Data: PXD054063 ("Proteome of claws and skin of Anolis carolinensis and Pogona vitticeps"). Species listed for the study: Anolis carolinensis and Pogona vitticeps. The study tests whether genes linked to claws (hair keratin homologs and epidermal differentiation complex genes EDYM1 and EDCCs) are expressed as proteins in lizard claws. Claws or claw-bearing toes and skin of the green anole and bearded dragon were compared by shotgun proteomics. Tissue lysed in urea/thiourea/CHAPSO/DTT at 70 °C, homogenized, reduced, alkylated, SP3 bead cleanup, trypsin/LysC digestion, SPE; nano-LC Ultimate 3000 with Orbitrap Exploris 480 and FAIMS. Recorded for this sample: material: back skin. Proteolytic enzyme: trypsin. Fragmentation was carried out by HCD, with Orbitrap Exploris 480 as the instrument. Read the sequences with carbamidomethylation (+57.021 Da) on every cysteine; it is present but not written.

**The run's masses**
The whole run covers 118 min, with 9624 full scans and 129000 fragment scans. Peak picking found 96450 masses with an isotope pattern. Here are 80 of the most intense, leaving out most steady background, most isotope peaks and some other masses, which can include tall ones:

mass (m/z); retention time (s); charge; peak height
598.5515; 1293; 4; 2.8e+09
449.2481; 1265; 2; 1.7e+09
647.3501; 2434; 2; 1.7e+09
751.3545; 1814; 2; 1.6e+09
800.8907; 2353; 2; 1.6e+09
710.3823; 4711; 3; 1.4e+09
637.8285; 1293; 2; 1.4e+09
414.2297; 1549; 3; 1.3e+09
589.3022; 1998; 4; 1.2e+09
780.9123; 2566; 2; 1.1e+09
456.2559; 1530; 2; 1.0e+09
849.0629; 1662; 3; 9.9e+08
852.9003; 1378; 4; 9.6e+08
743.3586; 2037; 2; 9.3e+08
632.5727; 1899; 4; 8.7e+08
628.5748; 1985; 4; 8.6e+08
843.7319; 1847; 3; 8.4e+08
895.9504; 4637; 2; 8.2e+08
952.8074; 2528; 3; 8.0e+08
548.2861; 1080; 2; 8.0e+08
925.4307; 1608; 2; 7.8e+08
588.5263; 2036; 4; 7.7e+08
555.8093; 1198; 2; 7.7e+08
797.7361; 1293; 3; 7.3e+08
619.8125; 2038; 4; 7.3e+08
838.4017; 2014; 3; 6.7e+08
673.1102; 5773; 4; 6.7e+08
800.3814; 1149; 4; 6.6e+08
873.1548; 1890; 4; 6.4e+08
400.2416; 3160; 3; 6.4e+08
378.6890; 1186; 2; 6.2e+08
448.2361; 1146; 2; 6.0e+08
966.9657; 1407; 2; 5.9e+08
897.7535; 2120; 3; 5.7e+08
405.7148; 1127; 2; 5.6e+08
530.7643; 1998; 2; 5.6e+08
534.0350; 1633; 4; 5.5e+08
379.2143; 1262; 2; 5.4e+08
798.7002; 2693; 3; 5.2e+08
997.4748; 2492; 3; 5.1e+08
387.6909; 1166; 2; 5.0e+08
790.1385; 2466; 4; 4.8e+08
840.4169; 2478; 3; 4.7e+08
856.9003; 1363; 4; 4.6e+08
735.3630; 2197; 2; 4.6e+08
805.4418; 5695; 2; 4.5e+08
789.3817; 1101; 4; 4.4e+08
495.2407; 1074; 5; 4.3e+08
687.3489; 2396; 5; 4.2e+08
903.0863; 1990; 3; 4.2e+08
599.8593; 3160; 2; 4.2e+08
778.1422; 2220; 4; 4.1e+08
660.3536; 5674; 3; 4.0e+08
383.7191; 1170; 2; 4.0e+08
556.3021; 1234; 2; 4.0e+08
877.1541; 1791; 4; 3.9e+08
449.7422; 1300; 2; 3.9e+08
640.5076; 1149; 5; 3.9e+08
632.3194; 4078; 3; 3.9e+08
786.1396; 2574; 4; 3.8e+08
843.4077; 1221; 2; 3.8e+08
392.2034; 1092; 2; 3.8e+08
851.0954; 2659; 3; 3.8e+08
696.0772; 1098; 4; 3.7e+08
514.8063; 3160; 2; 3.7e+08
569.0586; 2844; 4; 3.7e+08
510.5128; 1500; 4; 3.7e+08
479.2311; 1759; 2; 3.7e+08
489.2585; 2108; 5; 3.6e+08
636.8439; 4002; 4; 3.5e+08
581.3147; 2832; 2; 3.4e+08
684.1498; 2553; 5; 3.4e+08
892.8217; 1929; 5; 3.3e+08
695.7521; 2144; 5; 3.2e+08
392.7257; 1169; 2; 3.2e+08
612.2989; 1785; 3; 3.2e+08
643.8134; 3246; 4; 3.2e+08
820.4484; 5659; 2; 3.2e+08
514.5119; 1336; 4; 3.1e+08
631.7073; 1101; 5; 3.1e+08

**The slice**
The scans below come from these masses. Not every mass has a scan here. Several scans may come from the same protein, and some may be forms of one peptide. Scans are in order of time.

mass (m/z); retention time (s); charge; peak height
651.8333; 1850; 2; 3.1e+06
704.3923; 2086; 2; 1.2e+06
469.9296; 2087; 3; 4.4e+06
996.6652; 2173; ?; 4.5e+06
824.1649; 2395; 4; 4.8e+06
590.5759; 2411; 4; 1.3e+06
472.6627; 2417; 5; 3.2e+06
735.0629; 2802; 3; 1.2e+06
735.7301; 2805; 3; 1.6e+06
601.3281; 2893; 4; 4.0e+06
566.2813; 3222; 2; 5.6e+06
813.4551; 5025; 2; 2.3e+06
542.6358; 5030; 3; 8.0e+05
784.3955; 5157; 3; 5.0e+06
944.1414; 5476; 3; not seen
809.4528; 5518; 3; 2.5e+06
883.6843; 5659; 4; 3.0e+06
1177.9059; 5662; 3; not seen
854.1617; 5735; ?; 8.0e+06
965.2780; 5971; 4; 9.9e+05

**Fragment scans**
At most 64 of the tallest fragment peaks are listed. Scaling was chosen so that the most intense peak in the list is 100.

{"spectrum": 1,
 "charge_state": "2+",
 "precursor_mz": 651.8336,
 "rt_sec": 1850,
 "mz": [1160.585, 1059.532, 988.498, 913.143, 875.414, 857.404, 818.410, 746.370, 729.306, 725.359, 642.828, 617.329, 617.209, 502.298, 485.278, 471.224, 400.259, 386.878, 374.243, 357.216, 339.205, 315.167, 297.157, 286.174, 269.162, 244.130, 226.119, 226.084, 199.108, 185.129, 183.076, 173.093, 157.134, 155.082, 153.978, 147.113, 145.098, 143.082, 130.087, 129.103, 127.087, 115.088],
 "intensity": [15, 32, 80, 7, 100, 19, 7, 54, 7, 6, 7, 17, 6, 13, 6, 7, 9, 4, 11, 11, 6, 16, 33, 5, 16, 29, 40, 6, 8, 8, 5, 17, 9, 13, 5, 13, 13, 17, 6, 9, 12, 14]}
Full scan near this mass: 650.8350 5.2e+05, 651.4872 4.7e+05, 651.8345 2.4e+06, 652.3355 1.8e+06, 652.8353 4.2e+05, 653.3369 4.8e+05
Peak identities:
- 115.088: a2
- 129.103: y1-H2O
- 130.087: y1-NH3
- 143.082: b2
- 145.098: internal AT-CO
- 147.113: y1
- 155.082: internal AT-H2O
- 157.134: internal AL-CO
- 173.093: internal AT
- 185.129: internal AL
- 226.119: b3-H2O
- 244.130: b3
- 297.157: b4-H2O
- 315.167: b4
- 357.216: y3-NH3
- 374.243: y3
- 471.224: internal DQNI
- 485.278: y4-NH3
- 502.298: y4
- 617.329: y5
- 642.828: precursor-H2O++
- 746.370: y6
- 857.404: y7-H2O
- 875.414: y7
- 988.498: y8
- 1059.532: y9
- 1160.585: y10
Candidates:
* AATALEEDQNIK [99%]
From: Titin (TTN, A0ABM5EUM0)

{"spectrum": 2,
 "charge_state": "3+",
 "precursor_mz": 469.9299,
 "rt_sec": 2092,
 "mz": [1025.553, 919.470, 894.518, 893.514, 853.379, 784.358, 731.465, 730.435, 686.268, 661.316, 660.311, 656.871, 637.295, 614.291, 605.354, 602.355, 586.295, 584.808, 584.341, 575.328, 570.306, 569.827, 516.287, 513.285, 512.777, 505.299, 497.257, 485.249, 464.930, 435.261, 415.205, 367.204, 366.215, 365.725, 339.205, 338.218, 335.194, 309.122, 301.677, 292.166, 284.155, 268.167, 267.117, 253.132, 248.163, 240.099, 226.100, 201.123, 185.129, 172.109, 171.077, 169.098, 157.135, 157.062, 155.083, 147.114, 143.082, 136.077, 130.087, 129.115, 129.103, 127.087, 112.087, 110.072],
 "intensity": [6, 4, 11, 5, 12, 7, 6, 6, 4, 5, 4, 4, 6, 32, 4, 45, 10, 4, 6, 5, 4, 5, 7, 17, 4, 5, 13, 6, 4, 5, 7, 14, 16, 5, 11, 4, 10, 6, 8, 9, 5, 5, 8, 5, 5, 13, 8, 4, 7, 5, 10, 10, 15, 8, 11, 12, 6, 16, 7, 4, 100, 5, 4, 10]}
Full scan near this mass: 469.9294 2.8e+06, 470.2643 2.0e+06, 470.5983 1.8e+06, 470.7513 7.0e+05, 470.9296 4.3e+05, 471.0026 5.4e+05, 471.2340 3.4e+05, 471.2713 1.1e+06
Peak identities:
- 129.103: y1-H2O
- 130.087: y1-NH3
- 136.077: Y immonium
- 147.114: y1
- 172.109: a2
- 248.163: y2
- 253.132: b3-H2O
- 268.167: internal PAV
- 301.677: y6++
- 335.194: y3
- 365.725: y7++
- 366.215: b4-H2O
- 367.204: b4-NH3
- 497.257: b5-H2O
- 505.299: y5
- 512.777: y9++
- 584.341: y6-H2O
- 602.355: y6
- 660.311: b6-H2O
- 730.435: y7
- 893.514: y8
Candidates:
* QAAIMYKPAVSTK [99%]
From: Titin (TTN, A0ABM5EUM0)

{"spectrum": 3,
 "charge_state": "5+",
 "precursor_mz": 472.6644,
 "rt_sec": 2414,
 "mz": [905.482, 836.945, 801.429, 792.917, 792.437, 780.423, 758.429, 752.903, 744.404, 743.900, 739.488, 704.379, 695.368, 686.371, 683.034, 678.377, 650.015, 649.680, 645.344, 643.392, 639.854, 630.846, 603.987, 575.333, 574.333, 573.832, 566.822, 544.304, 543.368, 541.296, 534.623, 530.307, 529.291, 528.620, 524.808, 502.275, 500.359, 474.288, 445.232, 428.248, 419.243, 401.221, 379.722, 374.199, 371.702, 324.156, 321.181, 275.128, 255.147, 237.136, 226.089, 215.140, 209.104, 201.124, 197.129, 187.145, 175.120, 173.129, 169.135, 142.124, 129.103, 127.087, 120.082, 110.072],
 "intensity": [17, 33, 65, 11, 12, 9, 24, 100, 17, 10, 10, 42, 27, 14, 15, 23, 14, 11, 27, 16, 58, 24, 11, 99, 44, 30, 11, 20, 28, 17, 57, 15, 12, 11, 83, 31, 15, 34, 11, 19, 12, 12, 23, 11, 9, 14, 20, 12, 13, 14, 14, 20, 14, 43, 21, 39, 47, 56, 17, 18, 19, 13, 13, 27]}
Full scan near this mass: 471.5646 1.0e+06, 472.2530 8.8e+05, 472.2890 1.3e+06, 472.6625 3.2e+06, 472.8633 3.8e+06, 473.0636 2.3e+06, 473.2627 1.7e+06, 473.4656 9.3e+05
Peak identities:
- 110.072: H immonium
- 120.082: F immonium
- 173.129: internal TV-CO
- 175.120: y1
- 187.145: a2
- 197.129: b2-H2O
- 201.124: internal TV
- 209.104: internal HA
- 215.140: b2
- 237.136: internal VH
- 275.128: internal HH
- 324.156: internal PPE
- 374.199: internal VHH
- 379.722: b7++
- 419.243: b8-H2O++
- 428.248: b8++
- 445.232: internal VHHA
- 474.288: y7++
- 502.275: y12+++
- 524.808: y8++
- 534.623: y13+++
- 541.296: b10++
- 566.822: y9-NH3++
- 575.333: y9++
- 603.987: y15+++
- 630.846: y10-H2O++
- 639.854: y10++
- 649.680: y16+++
- 650.015: y16+++ isotope
- 678.377: y5
- 686.371: b18+++
- 695.368: y11-H2O++
- 704.379: y11++
- 743.900: y12-H2O++
- 744.404: y12-H2O++ isotope
- 752.903: y12++
- 758.429: b7
- 792.437: y13-H2O++
- 792.917: y13-NH3++
- 801.429: y13++
- 836.945: y14++
- 905.482: y15++
Candidates:
* LTVVHHAPPEETTLRPMFKR [99%]
From: Titin (TTN, A0ABM5EUM0)

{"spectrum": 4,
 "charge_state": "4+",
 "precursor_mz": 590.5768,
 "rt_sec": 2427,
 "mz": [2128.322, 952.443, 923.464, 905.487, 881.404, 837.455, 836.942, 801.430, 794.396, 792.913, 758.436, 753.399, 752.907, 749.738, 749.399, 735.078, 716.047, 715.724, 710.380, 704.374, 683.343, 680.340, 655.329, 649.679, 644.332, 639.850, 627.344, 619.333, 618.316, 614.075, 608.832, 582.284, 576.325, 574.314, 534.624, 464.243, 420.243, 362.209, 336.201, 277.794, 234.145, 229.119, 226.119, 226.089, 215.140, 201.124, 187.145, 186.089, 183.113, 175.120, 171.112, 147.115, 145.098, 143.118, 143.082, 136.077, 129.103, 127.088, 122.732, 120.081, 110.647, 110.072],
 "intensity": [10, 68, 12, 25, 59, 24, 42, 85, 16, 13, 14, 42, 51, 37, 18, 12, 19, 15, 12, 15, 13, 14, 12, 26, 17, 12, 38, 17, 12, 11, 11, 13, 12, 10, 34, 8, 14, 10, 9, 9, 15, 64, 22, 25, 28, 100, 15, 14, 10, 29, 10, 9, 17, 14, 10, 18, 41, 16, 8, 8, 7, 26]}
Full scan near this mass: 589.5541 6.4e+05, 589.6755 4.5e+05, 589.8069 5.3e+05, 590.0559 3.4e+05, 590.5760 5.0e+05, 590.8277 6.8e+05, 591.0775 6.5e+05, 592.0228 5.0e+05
The same neutral mass as scan 3, at another charge and at about the same time. The peaks in common include scan 3's y10++, y11++, y12++, y13++, y13+++, y14++, y15++ and y16+++.
Peak identities:
- 110.072: H immonium
- 120.081: F immonium
- 175.120: y1
- 187.145: a2
- 215.140: b2
- 534.624: y13+++
- 639.850: y10++
- 649.679: y16+++
- 704.374: y11++
- 715.724: y18+++
- 749.399: y19+++
- 749.738: y19+++ isotope
- 752.907: y12++
- 758.436: b7
- 792.913: y13-NH3++
- 801.430: y13++
- 836.942: y14++
- 905.487: y15++
Candidates:
* LTVVHHAPPEETTLRPMFKR [99%]
From: Titin (TTN, A0ABM5EUM0)

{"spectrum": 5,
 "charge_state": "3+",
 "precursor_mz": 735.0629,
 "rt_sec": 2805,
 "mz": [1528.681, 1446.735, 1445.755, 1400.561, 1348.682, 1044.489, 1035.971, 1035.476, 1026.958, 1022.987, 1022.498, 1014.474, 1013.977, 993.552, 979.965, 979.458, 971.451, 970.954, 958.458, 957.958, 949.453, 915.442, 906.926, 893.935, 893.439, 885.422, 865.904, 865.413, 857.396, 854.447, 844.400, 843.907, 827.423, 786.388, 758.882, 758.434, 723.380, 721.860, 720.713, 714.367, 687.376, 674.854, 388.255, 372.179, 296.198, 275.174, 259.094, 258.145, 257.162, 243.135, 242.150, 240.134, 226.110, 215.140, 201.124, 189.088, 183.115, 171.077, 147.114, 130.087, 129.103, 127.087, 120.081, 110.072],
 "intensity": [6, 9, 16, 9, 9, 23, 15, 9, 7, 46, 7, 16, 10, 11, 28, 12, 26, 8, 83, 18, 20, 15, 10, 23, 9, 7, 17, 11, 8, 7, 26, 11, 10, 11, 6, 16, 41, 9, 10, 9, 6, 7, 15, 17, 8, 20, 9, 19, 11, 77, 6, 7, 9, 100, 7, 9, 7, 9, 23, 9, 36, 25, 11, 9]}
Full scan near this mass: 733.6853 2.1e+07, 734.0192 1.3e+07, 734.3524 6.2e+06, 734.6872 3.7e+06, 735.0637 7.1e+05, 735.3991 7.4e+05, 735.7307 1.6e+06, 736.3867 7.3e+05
Relative to scan 4, the neutral mass is about 156.11 Da lighter. Shared peaks include scan 4's b2 and b7. Shifted by that mass, divided by the ion's charge: scan 4's y12++ to 674.854 (y11++ here), y13++ to 723.380 (y12++ here), y15++ to 827.423 (y14++ here).
Peak identities:
- 110.072: H immonium
- 120.081: F immonium
- 129.103: y1-H2O
- 130.087: y1-NH3
- 147.114: y1
- 215.140: b2
- 296.198: b3-H2O
- 674.854: y11++
- 714.367: y12-H2O++
- 723.380: y12++
- 758.434: b7
- 827.423: y14++
- 993.552: y8
- 1445.755: y12
Candidates:
* LTVVHHAPPEETTLRPMFK [90%]
From: Titin (TTN, A0ABM5EUM0)

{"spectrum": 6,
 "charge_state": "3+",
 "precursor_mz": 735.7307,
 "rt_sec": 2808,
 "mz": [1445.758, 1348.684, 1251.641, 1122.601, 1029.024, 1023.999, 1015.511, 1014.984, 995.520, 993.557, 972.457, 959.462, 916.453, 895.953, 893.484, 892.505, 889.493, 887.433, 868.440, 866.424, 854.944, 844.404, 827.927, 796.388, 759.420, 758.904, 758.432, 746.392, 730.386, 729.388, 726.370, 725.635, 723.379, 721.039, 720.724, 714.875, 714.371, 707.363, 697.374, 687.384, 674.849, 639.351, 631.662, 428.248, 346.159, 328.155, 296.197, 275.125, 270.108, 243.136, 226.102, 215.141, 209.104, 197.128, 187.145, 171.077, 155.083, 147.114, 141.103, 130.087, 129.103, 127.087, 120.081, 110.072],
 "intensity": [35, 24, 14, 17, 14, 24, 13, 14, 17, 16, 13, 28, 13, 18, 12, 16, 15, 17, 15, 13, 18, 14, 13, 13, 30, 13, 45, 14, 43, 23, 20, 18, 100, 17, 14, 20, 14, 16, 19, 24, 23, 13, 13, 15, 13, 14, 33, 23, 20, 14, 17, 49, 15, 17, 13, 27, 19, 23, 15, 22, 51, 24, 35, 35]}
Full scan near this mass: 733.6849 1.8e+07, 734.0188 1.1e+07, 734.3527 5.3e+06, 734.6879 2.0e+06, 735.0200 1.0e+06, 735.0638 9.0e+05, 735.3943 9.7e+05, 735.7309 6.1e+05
Peak identities:
- 110.072: H immonium
- 120.081: F immonium
- 129.103: y1-H2O
- 130.087: y1-NH3
- 147.114: y1
- 187.145: a2
- 197.128: b2-H2O
- 209.104: internal HA
- 215.141: b2
- 275.125: internal HH
- 296.197: b3-H2O
- 428.248: b8++
- 674.849: y11++
- 687.384: b6
- 714.371: y12-H2O++
- 714.875: y12-NH3++
- 723.379: y12++
- 729.388: precursor-NH3+++
- 758.432: b7
- 758.904: y13++
- 887.433: y15-NH3++
- 892.505: y7
- 895.953: y15++
- 993.557: y8
- 1029.024: b18++
- 1122.601: y9
- 1251.641: y10
- 1348.684: y11
- 1445.758: y12
Candidates:
* LTVVHHAPPEETTLRPMFK via the M+2 peak [99%]
From: Titin (TTN, A0ABM5EUM0)

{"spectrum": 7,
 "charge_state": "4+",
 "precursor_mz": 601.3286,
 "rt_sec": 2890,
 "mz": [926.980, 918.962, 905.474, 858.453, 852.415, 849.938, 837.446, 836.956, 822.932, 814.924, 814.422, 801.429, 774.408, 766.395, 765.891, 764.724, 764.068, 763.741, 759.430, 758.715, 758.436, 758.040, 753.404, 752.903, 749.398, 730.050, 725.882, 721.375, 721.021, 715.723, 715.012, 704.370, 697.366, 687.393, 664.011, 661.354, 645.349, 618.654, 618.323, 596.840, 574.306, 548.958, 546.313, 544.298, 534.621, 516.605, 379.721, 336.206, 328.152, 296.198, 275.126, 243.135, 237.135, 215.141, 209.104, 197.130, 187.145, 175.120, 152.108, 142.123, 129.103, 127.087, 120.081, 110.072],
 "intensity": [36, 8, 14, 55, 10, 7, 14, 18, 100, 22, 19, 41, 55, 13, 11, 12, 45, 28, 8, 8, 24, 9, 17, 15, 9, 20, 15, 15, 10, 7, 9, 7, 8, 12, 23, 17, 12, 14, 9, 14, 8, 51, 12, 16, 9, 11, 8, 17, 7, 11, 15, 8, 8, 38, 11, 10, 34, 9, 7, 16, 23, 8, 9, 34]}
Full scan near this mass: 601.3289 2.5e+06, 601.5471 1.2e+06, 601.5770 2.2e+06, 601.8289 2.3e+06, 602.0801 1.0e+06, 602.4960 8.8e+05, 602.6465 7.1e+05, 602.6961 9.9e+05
Compared with scan 3, this peptide measures about 43.00 Da heavier. Recurring here: that scan's b2, b7, b7++ and y1. Shifted by that mass, divided by the ion's charge: scan 3's y5 to 721.375, y8++ to 546.313, y9++ to 596.840, y10++ to 661.354, y11++ to 725.882.
Peak identities:
- 110.072: H immonium
- 120.081: F immonium
- 175.120: y1
- 187.145: a2
- 197.130: b2-H2O
- 209.104: internal HA
- 215.141: b2
- 237.135: internal VH
- 275.126: internal HH
- 296.198: b3-H2O
- 336.206: internal VVH
- 379.721: b7++
- 516.605: y12+++
- 546.313: y8++
- 548.958: y13+++
- 596.840: y9++
- 618.323: y15+++
- 618.654: y15+++ isotope
- 661.354: y10++
- 664.011: y16+++
- 687.393: b6
- 721.375: y5
- 725.882: y11++
- 730.050: y18+++
- 758.436: b7
- 763.741: y19+++
- 765.891: y12-NH3++
- 766.395: y12-NH3++ isotope
- 774.408: y12++
- 801.429: precursor+++
- 814.422: y13-NH3++
- 814.924: y13-NH3++ isotope
- 822.932: y13++
- 849.938: y14-NH3++
- 858.453: y14++
- 926.980: y15++
Candidates:
* LTVVHHAPPEETTLRPMFK(carb)R [85%]
* none of these [15%]
From: Titin (TTN, A0ABM5EUM0)

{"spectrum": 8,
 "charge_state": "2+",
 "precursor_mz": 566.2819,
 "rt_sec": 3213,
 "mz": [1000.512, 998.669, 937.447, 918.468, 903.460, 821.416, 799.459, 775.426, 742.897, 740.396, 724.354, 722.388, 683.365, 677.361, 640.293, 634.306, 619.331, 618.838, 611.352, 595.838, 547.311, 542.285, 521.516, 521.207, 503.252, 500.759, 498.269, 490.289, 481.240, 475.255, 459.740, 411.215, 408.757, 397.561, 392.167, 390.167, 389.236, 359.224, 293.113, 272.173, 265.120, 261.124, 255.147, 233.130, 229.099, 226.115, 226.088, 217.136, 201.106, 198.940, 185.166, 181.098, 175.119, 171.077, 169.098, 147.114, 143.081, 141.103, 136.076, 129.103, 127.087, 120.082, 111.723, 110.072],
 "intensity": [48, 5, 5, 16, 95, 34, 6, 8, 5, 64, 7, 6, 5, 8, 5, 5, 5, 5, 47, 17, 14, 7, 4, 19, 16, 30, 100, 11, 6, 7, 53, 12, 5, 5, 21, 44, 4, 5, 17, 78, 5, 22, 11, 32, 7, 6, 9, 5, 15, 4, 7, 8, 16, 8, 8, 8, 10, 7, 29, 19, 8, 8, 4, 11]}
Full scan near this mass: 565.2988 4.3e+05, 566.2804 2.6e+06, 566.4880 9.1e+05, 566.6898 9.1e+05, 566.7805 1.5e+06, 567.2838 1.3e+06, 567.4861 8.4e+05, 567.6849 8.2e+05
Peak identities:
- 136.076: Y immonium
- 175.119: y1
- 201.106: a2
- 229.099: b2
- 233.130: internal PY-CO
- 255.147: y2-NH3
- 261.124: internal PY
- 265.120: internal YE-CO
- 272.173: y2
- 293.113: internal YE
- 390.167: internal PYE
- 392.167: b3
- 481.240: y4-NH3
- 498.269: y4
- 500.759: y8++
- 503.252: internal PYEI
- 521.207: b4
- 611.352: y5
- 722.388: y6-H2O
- 740.396: y6
- 903.460: y7
- 1000.512: y8
Candidates:
* MPYEIPEPR [99%]
From: Titin (TTN, A0ABM5EUM0)

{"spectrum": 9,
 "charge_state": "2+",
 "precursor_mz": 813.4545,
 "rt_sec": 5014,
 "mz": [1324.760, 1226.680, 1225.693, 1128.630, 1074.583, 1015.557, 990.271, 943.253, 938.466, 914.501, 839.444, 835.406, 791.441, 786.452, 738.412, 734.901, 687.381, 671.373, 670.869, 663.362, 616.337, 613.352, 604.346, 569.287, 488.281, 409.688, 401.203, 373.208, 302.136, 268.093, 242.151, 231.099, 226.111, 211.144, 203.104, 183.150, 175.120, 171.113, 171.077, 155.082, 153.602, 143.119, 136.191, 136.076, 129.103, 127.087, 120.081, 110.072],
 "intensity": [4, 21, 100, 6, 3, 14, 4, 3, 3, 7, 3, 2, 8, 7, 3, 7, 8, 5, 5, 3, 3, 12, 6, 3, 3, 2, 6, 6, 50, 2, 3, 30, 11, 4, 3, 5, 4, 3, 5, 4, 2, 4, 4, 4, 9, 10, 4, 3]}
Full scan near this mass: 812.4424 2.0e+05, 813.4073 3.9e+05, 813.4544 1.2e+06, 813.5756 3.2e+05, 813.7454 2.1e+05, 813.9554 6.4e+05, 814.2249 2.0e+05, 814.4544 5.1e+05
Peak identities:
- 143.119: internal AV-CO
- 171.113: internal AV
- 175.120: y1
- 183.150: internal PL-CO
- 203.104: a2
- 211.144: internal PL
- 231.099: b2
- 302.136: b3
- 373.208: a4
- 401.203: b4
- 488.281: y4
- 604.346: y11-H2O++
- 613.352: y11++
- 616.337: y5
- 687.381: y6
- 786.452: y7
- 914.501: y8
- 1015.557: y9
- 1128.630: y10
- 1225.693: y11
- 1324.760: y12
Candidates:
* TEAVPLTQVAQEALR [99%]
From: Titin (TTN, A0ABM5EUM0)

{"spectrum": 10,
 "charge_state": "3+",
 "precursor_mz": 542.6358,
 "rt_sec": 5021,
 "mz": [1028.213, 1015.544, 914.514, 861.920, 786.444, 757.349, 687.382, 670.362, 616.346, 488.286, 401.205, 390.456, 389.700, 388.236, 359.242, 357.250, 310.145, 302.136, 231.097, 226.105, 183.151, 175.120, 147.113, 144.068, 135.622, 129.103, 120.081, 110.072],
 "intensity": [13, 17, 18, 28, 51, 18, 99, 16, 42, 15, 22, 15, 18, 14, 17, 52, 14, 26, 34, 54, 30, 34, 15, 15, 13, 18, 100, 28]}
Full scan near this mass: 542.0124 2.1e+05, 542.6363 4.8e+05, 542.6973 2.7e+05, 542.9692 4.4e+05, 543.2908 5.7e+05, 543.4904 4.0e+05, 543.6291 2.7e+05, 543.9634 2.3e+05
Same neutral mass as scan 9, in a different charge state and at about the same time. The peaks in common include that scan's b3, b4, y1, y4, y5, y6, y7 and y8.
Peak identities:
- 175.120: y1
- 231.097: b2
- 302.136: b3
- 359.242: y3
- 401.205: b4
- 488.286: y4
- 616.346: y5
- 670.362: y6-NH3
- 687.382: y6
- 786.444: y7
- 914.514: y8
Candidates:
* TEAVPLTQVAQEALR [99%]
From: Titin (TTN, A0ABM5EUM0)

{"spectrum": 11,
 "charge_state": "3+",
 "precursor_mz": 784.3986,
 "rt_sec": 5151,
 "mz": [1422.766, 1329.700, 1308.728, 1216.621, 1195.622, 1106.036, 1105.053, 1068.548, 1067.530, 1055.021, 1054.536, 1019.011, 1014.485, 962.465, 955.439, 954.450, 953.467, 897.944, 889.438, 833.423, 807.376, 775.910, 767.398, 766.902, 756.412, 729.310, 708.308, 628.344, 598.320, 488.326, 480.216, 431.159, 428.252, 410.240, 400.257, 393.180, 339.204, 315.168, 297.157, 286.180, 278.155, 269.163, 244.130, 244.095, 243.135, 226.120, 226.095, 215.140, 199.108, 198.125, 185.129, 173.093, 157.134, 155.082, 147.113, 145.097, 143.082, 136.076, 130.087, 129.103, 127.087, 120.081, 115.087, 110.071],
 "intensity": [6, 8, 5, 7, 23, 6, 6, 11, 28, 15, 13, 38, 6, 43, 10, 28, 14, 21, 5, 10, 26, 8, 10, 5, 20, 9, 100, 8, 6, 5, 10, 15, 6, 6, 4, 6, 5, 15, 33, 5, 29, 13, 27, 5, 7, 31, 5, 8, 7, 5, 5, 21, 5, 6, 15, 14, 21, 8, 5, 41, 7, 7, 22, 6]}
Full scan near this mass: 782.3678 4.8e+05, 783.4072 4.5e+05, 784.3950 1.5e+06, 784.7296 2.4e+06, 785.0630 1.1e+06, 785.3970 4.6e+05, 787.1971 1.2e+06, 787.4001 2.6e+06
Against scan 1, this peptide measures about 1048.52 Da heavier. Recurring here: scan 1's b2, b3, b4 and y1. Shifted by that mass: scan 1's y3 to 1422.766 (y12 here).
Peak identities:
- 115.087: a2
- 120.081: F immonium
- 129.103: y1-H2O
- 130.087: y1-NH3
- 143.082: b2
- 145.097: internal AT-CO
- 147.113: y1
- 155.082: internal AT-H2O
- 157.134: internal AL-CO
- 173.093: internal AT
- 185.129: internal AL
- 215.140: internal LE-CO
- 226.120: b3-H2O
- 243.135: internal LE
- 244.095: internal DQ
- 244.130: b3
- 278.155: y2
- 286.180: internal TAL
- 297.157: b4-H2O
- 315.168: b4
- 393.180: y3
- 400.257: a5
- 410.240: b5-H2O
- 428.252: b5
- 431.159: internal PMSD
- 480.216: y4
- 488.326: internal KLFV
- 598.320: y10++
- 708.308: y6
- 766.902: y13-H2O++
- 767.398: y13-NH3++
- 775.910: y13++
- 807.376: y7
- 833.423: y14++
- 889.438: y15-NH3++
- 897.944: y15++
- 953.467: y16-H2O++
- 954.450: y8
- 962.465: y16++
- 1019.011: y17++
- 1054.536: y18++
- 1067.530: y9
- 1105.053: y19++
- 1195.622: y10
- 1422.766: y12
Candidates:
* AATALEEDQNIKLFVPMSDMK [99%]
From: Titin (TTN, A0ABM5EUM0)

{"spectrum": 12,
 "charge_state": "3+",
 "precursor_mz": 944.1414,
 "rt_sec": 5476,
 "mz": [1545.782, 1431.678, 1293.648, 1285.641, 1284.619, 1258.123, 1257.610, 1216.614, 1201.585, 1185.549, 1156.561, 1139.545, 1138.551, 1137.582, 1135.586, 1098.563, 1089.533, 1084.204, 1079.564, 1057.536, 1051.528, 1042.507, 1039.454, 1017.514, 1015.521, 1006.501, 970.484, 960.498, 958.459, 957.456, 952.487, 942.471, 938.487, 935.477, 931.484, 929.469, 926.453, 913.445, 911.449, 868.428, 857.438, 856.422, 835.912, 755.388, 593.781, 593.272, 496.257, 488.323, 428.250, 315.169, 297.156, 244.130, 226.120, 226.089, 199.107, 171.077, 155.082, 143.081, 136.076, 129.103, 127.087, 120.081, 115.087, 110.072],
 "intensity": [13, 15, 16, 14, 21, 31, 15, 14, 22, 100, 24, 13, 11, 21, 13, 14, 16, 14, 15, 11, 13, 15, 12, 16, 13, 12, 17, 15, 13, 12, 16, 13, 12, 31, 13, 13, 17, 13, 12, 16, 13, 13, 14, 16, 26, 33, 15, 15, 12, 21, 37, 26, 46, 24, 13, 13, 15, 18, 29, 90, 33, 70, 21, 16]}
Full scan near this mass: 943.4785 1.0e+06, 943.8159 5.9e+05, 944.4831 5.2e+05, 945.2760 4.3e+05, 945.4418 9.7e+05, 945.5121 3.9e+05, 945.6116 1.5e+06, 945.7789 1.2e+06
Peak identities:
- 115.087: a2
- 120.081: F immonium
- 129.103: y1-H2O
- 136.076: Y immonium
- 143.081: b2
- 226.120: b3-H2O
- 244.130: b3
- 297.156: b4-H2O
- 315.169: b4
- 428.250: b5
- 488.323: internal KLFV
- 496.257: y3
- 593.272: y9++
- 755.388: y5
- 942.471: y15-NH3++
- 957.456: y7
- 958.459: y7 isotope
- 1006.501: y16-NH3++
- 1185.549: y9
- 1201.585: y19++
- 1258.123: y20++
- 1284.619: y10
- 1285.641: b12
- 1293.648: y21++
- 1431.678: y11
- 1545.782: b14
Candidates:
* AATALEEDQN(deam)IKLFVPMSDMKWYK via the M+1 peak [70%]
* AATALEEDQ(deam)NIKLFVPMSDMKWYK via the M+1 peak [15%]
* none of these [15%]
From: Titin (TTN, A0ABM5EUM0)

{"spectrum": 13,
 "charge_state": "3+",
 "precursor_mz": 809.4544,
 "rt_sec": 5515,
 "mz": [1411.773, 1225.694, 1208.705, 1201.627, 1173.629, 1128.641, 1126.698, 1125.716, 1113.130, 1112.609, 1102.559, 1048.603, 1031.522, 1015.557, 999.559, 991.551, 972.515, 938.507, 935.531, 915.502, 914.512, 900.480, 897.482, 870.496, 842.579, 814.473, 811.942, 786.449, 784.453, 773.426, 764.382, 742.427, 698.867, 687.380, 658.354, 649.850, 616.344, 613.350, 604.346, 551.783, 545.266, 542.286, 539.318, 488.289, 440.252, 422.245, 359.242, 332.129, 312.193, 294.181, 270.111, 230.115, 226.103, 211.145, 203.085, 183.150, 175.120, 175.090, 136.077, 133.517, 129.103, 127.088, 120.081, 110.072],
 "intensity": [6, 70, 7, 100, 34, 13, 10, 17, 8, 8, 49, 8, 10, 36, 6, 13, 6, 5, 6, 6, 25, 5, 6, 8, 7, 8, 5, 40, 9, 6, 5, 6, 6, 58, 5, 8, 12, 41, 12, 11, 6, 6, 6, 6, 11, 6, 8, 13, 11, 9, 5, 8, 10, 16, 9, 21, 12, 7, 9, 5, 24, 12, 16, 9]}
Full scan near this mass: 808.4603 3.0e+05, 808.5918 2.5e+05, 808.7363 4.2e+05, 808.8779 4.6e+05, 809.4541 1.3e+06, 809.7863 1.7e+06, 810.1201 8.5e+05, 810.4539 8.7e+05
Against scan 9, this peptide measures about 800.45 Da heavier. Recurring here: that scan's y5, y6, y7, y8, y9, y10, y11 and y11++. Shifted by that mass: scan 9's b3 to 1102.559 (b10 here), b4 to 1201.627 (b11 here).
Peak identities:
- 175.090: a2
- 175.120: y1
- 183.150: internal PL-CO
- 203.085: b2
- 211.145: internal PL
- 230.115: internal TQ
- 294.181: internal PLT-H2O
- 312.193: internal PLT
- 332.129: b3
- 359.242: y3
- 440.252: internal PLTQ
- 488.289: y4
- 539.318: internal PLTQV
- 551.783: b10++
- 604.346: y11-H2O++
- 613.350: y11++
- 616.344: y5
- 649.850: b12++
- 687.380: y6
- 786.449: y7
- 811.942: b15-H2O++
- 897.482: y8-NH3
- 914.512: y8
- 991.551: y18++
- 1015.557: y9
- 1031.522: b9
- 1102.559: b10
- 1128.641: y10
- 1173.629: a11
- 1201.627: b11
- 1225.694: y11
- 1411.773: b13
Candidates:
* MAEILSRTEAVPLTQVAQEALR [90%]
From: Titin (TTN, A0ABM5EUM0)

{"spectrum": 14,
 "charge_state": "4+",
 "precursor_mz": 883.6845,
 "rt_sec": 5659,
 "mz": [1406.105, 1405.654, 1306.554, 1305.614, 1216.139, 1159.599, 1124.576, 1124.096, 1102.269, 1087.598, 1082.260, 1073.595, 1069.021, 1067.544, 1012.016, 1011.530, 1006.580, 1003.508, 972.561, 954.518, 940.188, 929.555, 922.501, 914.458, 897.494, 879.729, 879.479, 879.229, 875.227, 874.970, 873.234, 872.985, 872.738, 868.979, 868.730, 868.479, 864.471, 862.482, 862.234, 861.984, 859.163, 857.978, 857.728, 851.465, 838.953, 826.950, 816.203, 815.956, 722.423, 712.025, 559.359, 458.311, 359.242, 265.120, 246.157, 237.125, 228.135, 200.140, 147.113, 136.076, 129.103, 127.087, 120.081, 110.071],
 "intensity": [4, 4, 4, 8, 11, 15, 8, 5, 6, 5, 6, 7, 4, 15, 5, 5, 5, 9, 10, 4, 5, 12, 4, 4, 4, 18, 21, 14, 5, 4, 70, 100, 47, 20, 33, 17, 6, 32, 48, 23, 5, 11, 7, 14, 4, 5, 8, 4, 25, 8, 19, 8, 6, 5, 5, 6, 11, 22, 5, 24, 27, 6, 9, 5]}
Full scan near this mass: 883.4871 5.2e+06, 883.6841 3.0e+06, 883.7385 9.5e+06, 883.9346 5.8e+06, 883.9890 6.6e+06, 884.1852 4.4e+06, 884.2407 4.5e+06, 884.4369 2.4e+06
Peak identities:
- 110.071: H immonium
- 120.081: F immonium
- 136.076: Y immonium
- 237.125: a2
- 246.157: y2
- 265.120: b2
- 359.242: y3
- 458.311: y4
- 559.359: y5
- 722.423: y6
- 851.465: y7
- 922.501: y8
- 1011.530: b17++
- 1305.614: b22++
- 1405.654: b24++
Candidates:
* YTFESDKGLYQLLIHNVNEDDDAEYTVLAR [90%]
From: Titin (TTN, A0ABM5EUM0)

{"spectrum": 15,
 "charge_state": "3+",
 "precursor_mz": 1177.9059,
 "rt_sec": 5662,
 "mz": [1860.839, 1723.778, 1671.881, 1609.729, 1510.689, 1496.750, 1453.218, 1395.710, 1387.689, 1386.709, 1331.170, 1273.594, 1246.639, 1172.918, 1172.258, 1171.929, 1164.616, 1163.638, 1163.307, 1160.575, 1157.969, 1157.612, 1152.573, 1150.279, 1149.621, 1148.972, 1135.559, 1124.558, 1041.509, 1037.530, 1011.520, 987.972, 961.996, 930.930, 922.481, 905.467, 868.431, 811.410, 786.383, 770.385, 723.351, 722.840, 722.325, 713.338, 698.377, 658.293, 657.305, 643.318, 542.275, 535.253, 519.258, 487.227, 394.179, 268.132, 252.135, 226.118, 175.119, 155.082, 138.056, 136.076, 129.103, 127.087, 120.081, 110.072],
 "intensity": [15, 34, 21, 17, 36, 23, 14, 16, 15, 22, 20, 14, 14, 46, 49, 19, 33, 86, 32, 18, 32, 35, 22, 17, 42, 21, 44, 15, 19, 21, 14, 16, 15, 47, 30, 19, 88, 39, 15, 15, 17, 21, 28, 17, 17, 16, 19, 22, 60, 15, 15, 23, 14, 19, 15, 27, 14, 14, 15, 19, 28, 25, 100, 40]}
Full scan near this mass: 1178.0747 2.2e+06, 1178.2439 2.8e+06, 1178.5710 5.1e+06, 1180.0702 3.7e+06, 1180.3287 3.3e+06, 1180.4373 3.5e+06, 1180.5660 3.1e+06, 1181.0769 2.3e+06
Peak identities:
- 110.072: H immonium
- 120.081: F immonium
- 136.076: Y immonium
- 175.119: y1
- 394.179: b3-H2O
- 519.258: y9++
- 658.293: b11-NH3++
- 723.351: b12++
- 905.467: y8-NH3
- 922.481: y8
- 930.930: y16++
- 961.996: b16++
- 1011.520: b17++
- 1037.530: y9
- 1041.509: b9
- 1124.558: b19-NH3++
- 1152.573: y10
- 1331.170: y23++
- 1386.709: y24-NH3++
- 1510.689: y13
- 1609.729: y14
- 1671.881: b14
- 1723.778: y15
- 1860.839: y16
Candidates:
* YTFESDKGLYQLLIHNVNEDDDAEYTVLAR [90%]
From: Titin (TTN, A0ABM5EUM0)

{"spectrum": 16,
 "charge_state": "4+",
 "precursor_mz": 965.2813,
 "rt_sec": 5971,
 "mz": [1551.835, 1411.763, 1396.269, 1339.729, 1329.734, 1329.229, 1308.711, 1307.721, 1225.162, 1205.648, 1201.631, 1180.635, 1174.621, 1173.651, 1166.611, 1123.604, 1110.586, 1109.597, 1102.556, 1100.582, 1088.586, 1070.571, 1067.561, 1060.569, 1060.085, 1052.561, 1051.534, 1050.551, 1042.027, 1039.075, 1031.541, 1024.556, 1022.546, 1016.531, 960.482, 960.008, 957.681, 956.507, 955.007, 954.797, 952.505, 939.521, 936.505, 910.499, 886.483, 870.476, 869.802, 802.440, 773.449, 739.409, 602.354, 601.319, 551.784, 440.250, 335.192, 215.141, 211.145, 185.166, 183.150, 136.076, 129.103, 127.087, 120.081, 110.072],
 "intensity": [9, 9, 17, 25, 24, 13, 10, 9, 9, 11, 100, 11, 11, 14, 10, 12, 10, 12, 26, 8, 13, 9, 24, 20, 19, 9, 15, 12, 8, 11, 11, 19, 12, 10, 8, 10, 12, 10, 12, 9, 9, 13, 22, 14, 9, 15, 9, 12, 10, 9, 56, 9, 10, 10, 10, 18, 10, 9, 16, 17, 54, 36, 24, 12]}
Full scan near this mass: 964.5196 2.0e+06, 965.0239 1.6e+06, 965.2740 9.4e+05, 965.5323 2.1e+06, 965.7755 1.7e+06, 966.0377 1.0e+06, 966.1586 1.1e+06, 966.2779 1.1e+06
Peak identities:
- 129.103: y1-H2O
- 136.076: Y immonium
- 183.150: internal PL-CO
- 211.145: internal PL
- 215.141: internal LT
- 335.192: y3
- 440.250: internal PLTQ
- 551.784: b10++
- 601.319: b11++
- 602.354: y6
- 773.449: y7
- 869.802: b24+++
- 870.476: b16++
- 886.483: y24+++
- 936.505: y8
- 1024.556: y18++
- 1060.085: y19++
- 1067.561: y9
- 1100.582: y20-H2O++
- 1102.556: b10
- 1109.597: y20++
- 1173.651: y21++
- 1180.635: y10
- 1201.631: b11
- 1329.229: y24++
- 1329.734: y24++ isotope
- 1339.729: b25++
- 1396.269: b26++
- 1411.763: b13
Candidates:
* MAEILSRTEAVPLTQVAQEALRQAAIMYK(carb)PAVSTK [40%]
* none of these [60%]
From: Titin (TTN, A0ABM5EUM0), if the peptide is right

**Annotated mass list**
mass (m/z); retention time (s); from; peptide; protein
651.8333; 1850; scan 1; AATALEEDQNIK; TTN
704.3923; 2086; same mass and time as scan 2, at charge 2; QAAIMYKPAVSTK; TTN
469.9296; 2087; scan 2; QAAIMYKPAVSTK; TTN
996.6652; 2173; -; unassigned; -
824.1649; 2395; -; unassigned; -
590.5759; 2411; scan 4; LTVVHHAPPEETTLRPMFKR; TTN
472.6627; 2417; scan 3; LTVVHHAPPEETTLRPMFKR; TTN
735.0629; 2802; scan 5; LTVVHHAPPEETTLRPMFK; TTN
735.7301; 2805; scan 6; LTVVHHAPPEETTLRPMFK via the M+2 peak; TTN
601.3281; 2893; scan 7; LTVVHHAPPEETTLRPMFK(carb)R; TTN
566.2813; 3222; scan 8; MPYEIPEPR; TTN
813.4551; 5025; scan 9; TEAVPLTQVAQEALR; TTN
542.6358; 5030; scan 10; TEAVPLTQVAQEALR; TTN
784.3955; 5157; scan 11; AATALEEDQNIKLFVPMSDMK; TTN
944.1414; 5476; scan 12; AATALEEDQN(deam)IKLFVPMSDMKWYK via the M+1 peak (uncertain); TTN
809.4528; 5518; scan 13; MAEILSRTEAVPLTQVAQEALR; TTN
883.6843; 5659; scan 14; YTFESDKGLYQLLIHNVNEDDDAEYTVLAR; TTN
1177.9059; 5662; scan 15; YTFESDKGLYQLLIHNVNEDDDAEYTVLAR; TTN
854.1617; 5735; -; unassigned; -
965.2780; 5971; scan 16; MAEILSRTEAVPLTQVAQEALRQAAIMYK(carb)PAVSTK (only a guess); TTN, if the peptide is right

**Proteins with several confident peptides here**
- Scans 1, 2, 3, 4, 5, 6, 7, 8, 9, 10, 11, 12, 13, 14 and 15: 10 peptides of Titin (TTN, A0ABM5EUM0). These scans cover residues 33814-33843, 33855-33874, 33990-34024, 34045-34053 and 34056-34079 of its 35318 residues. Scan 16 may belong here too.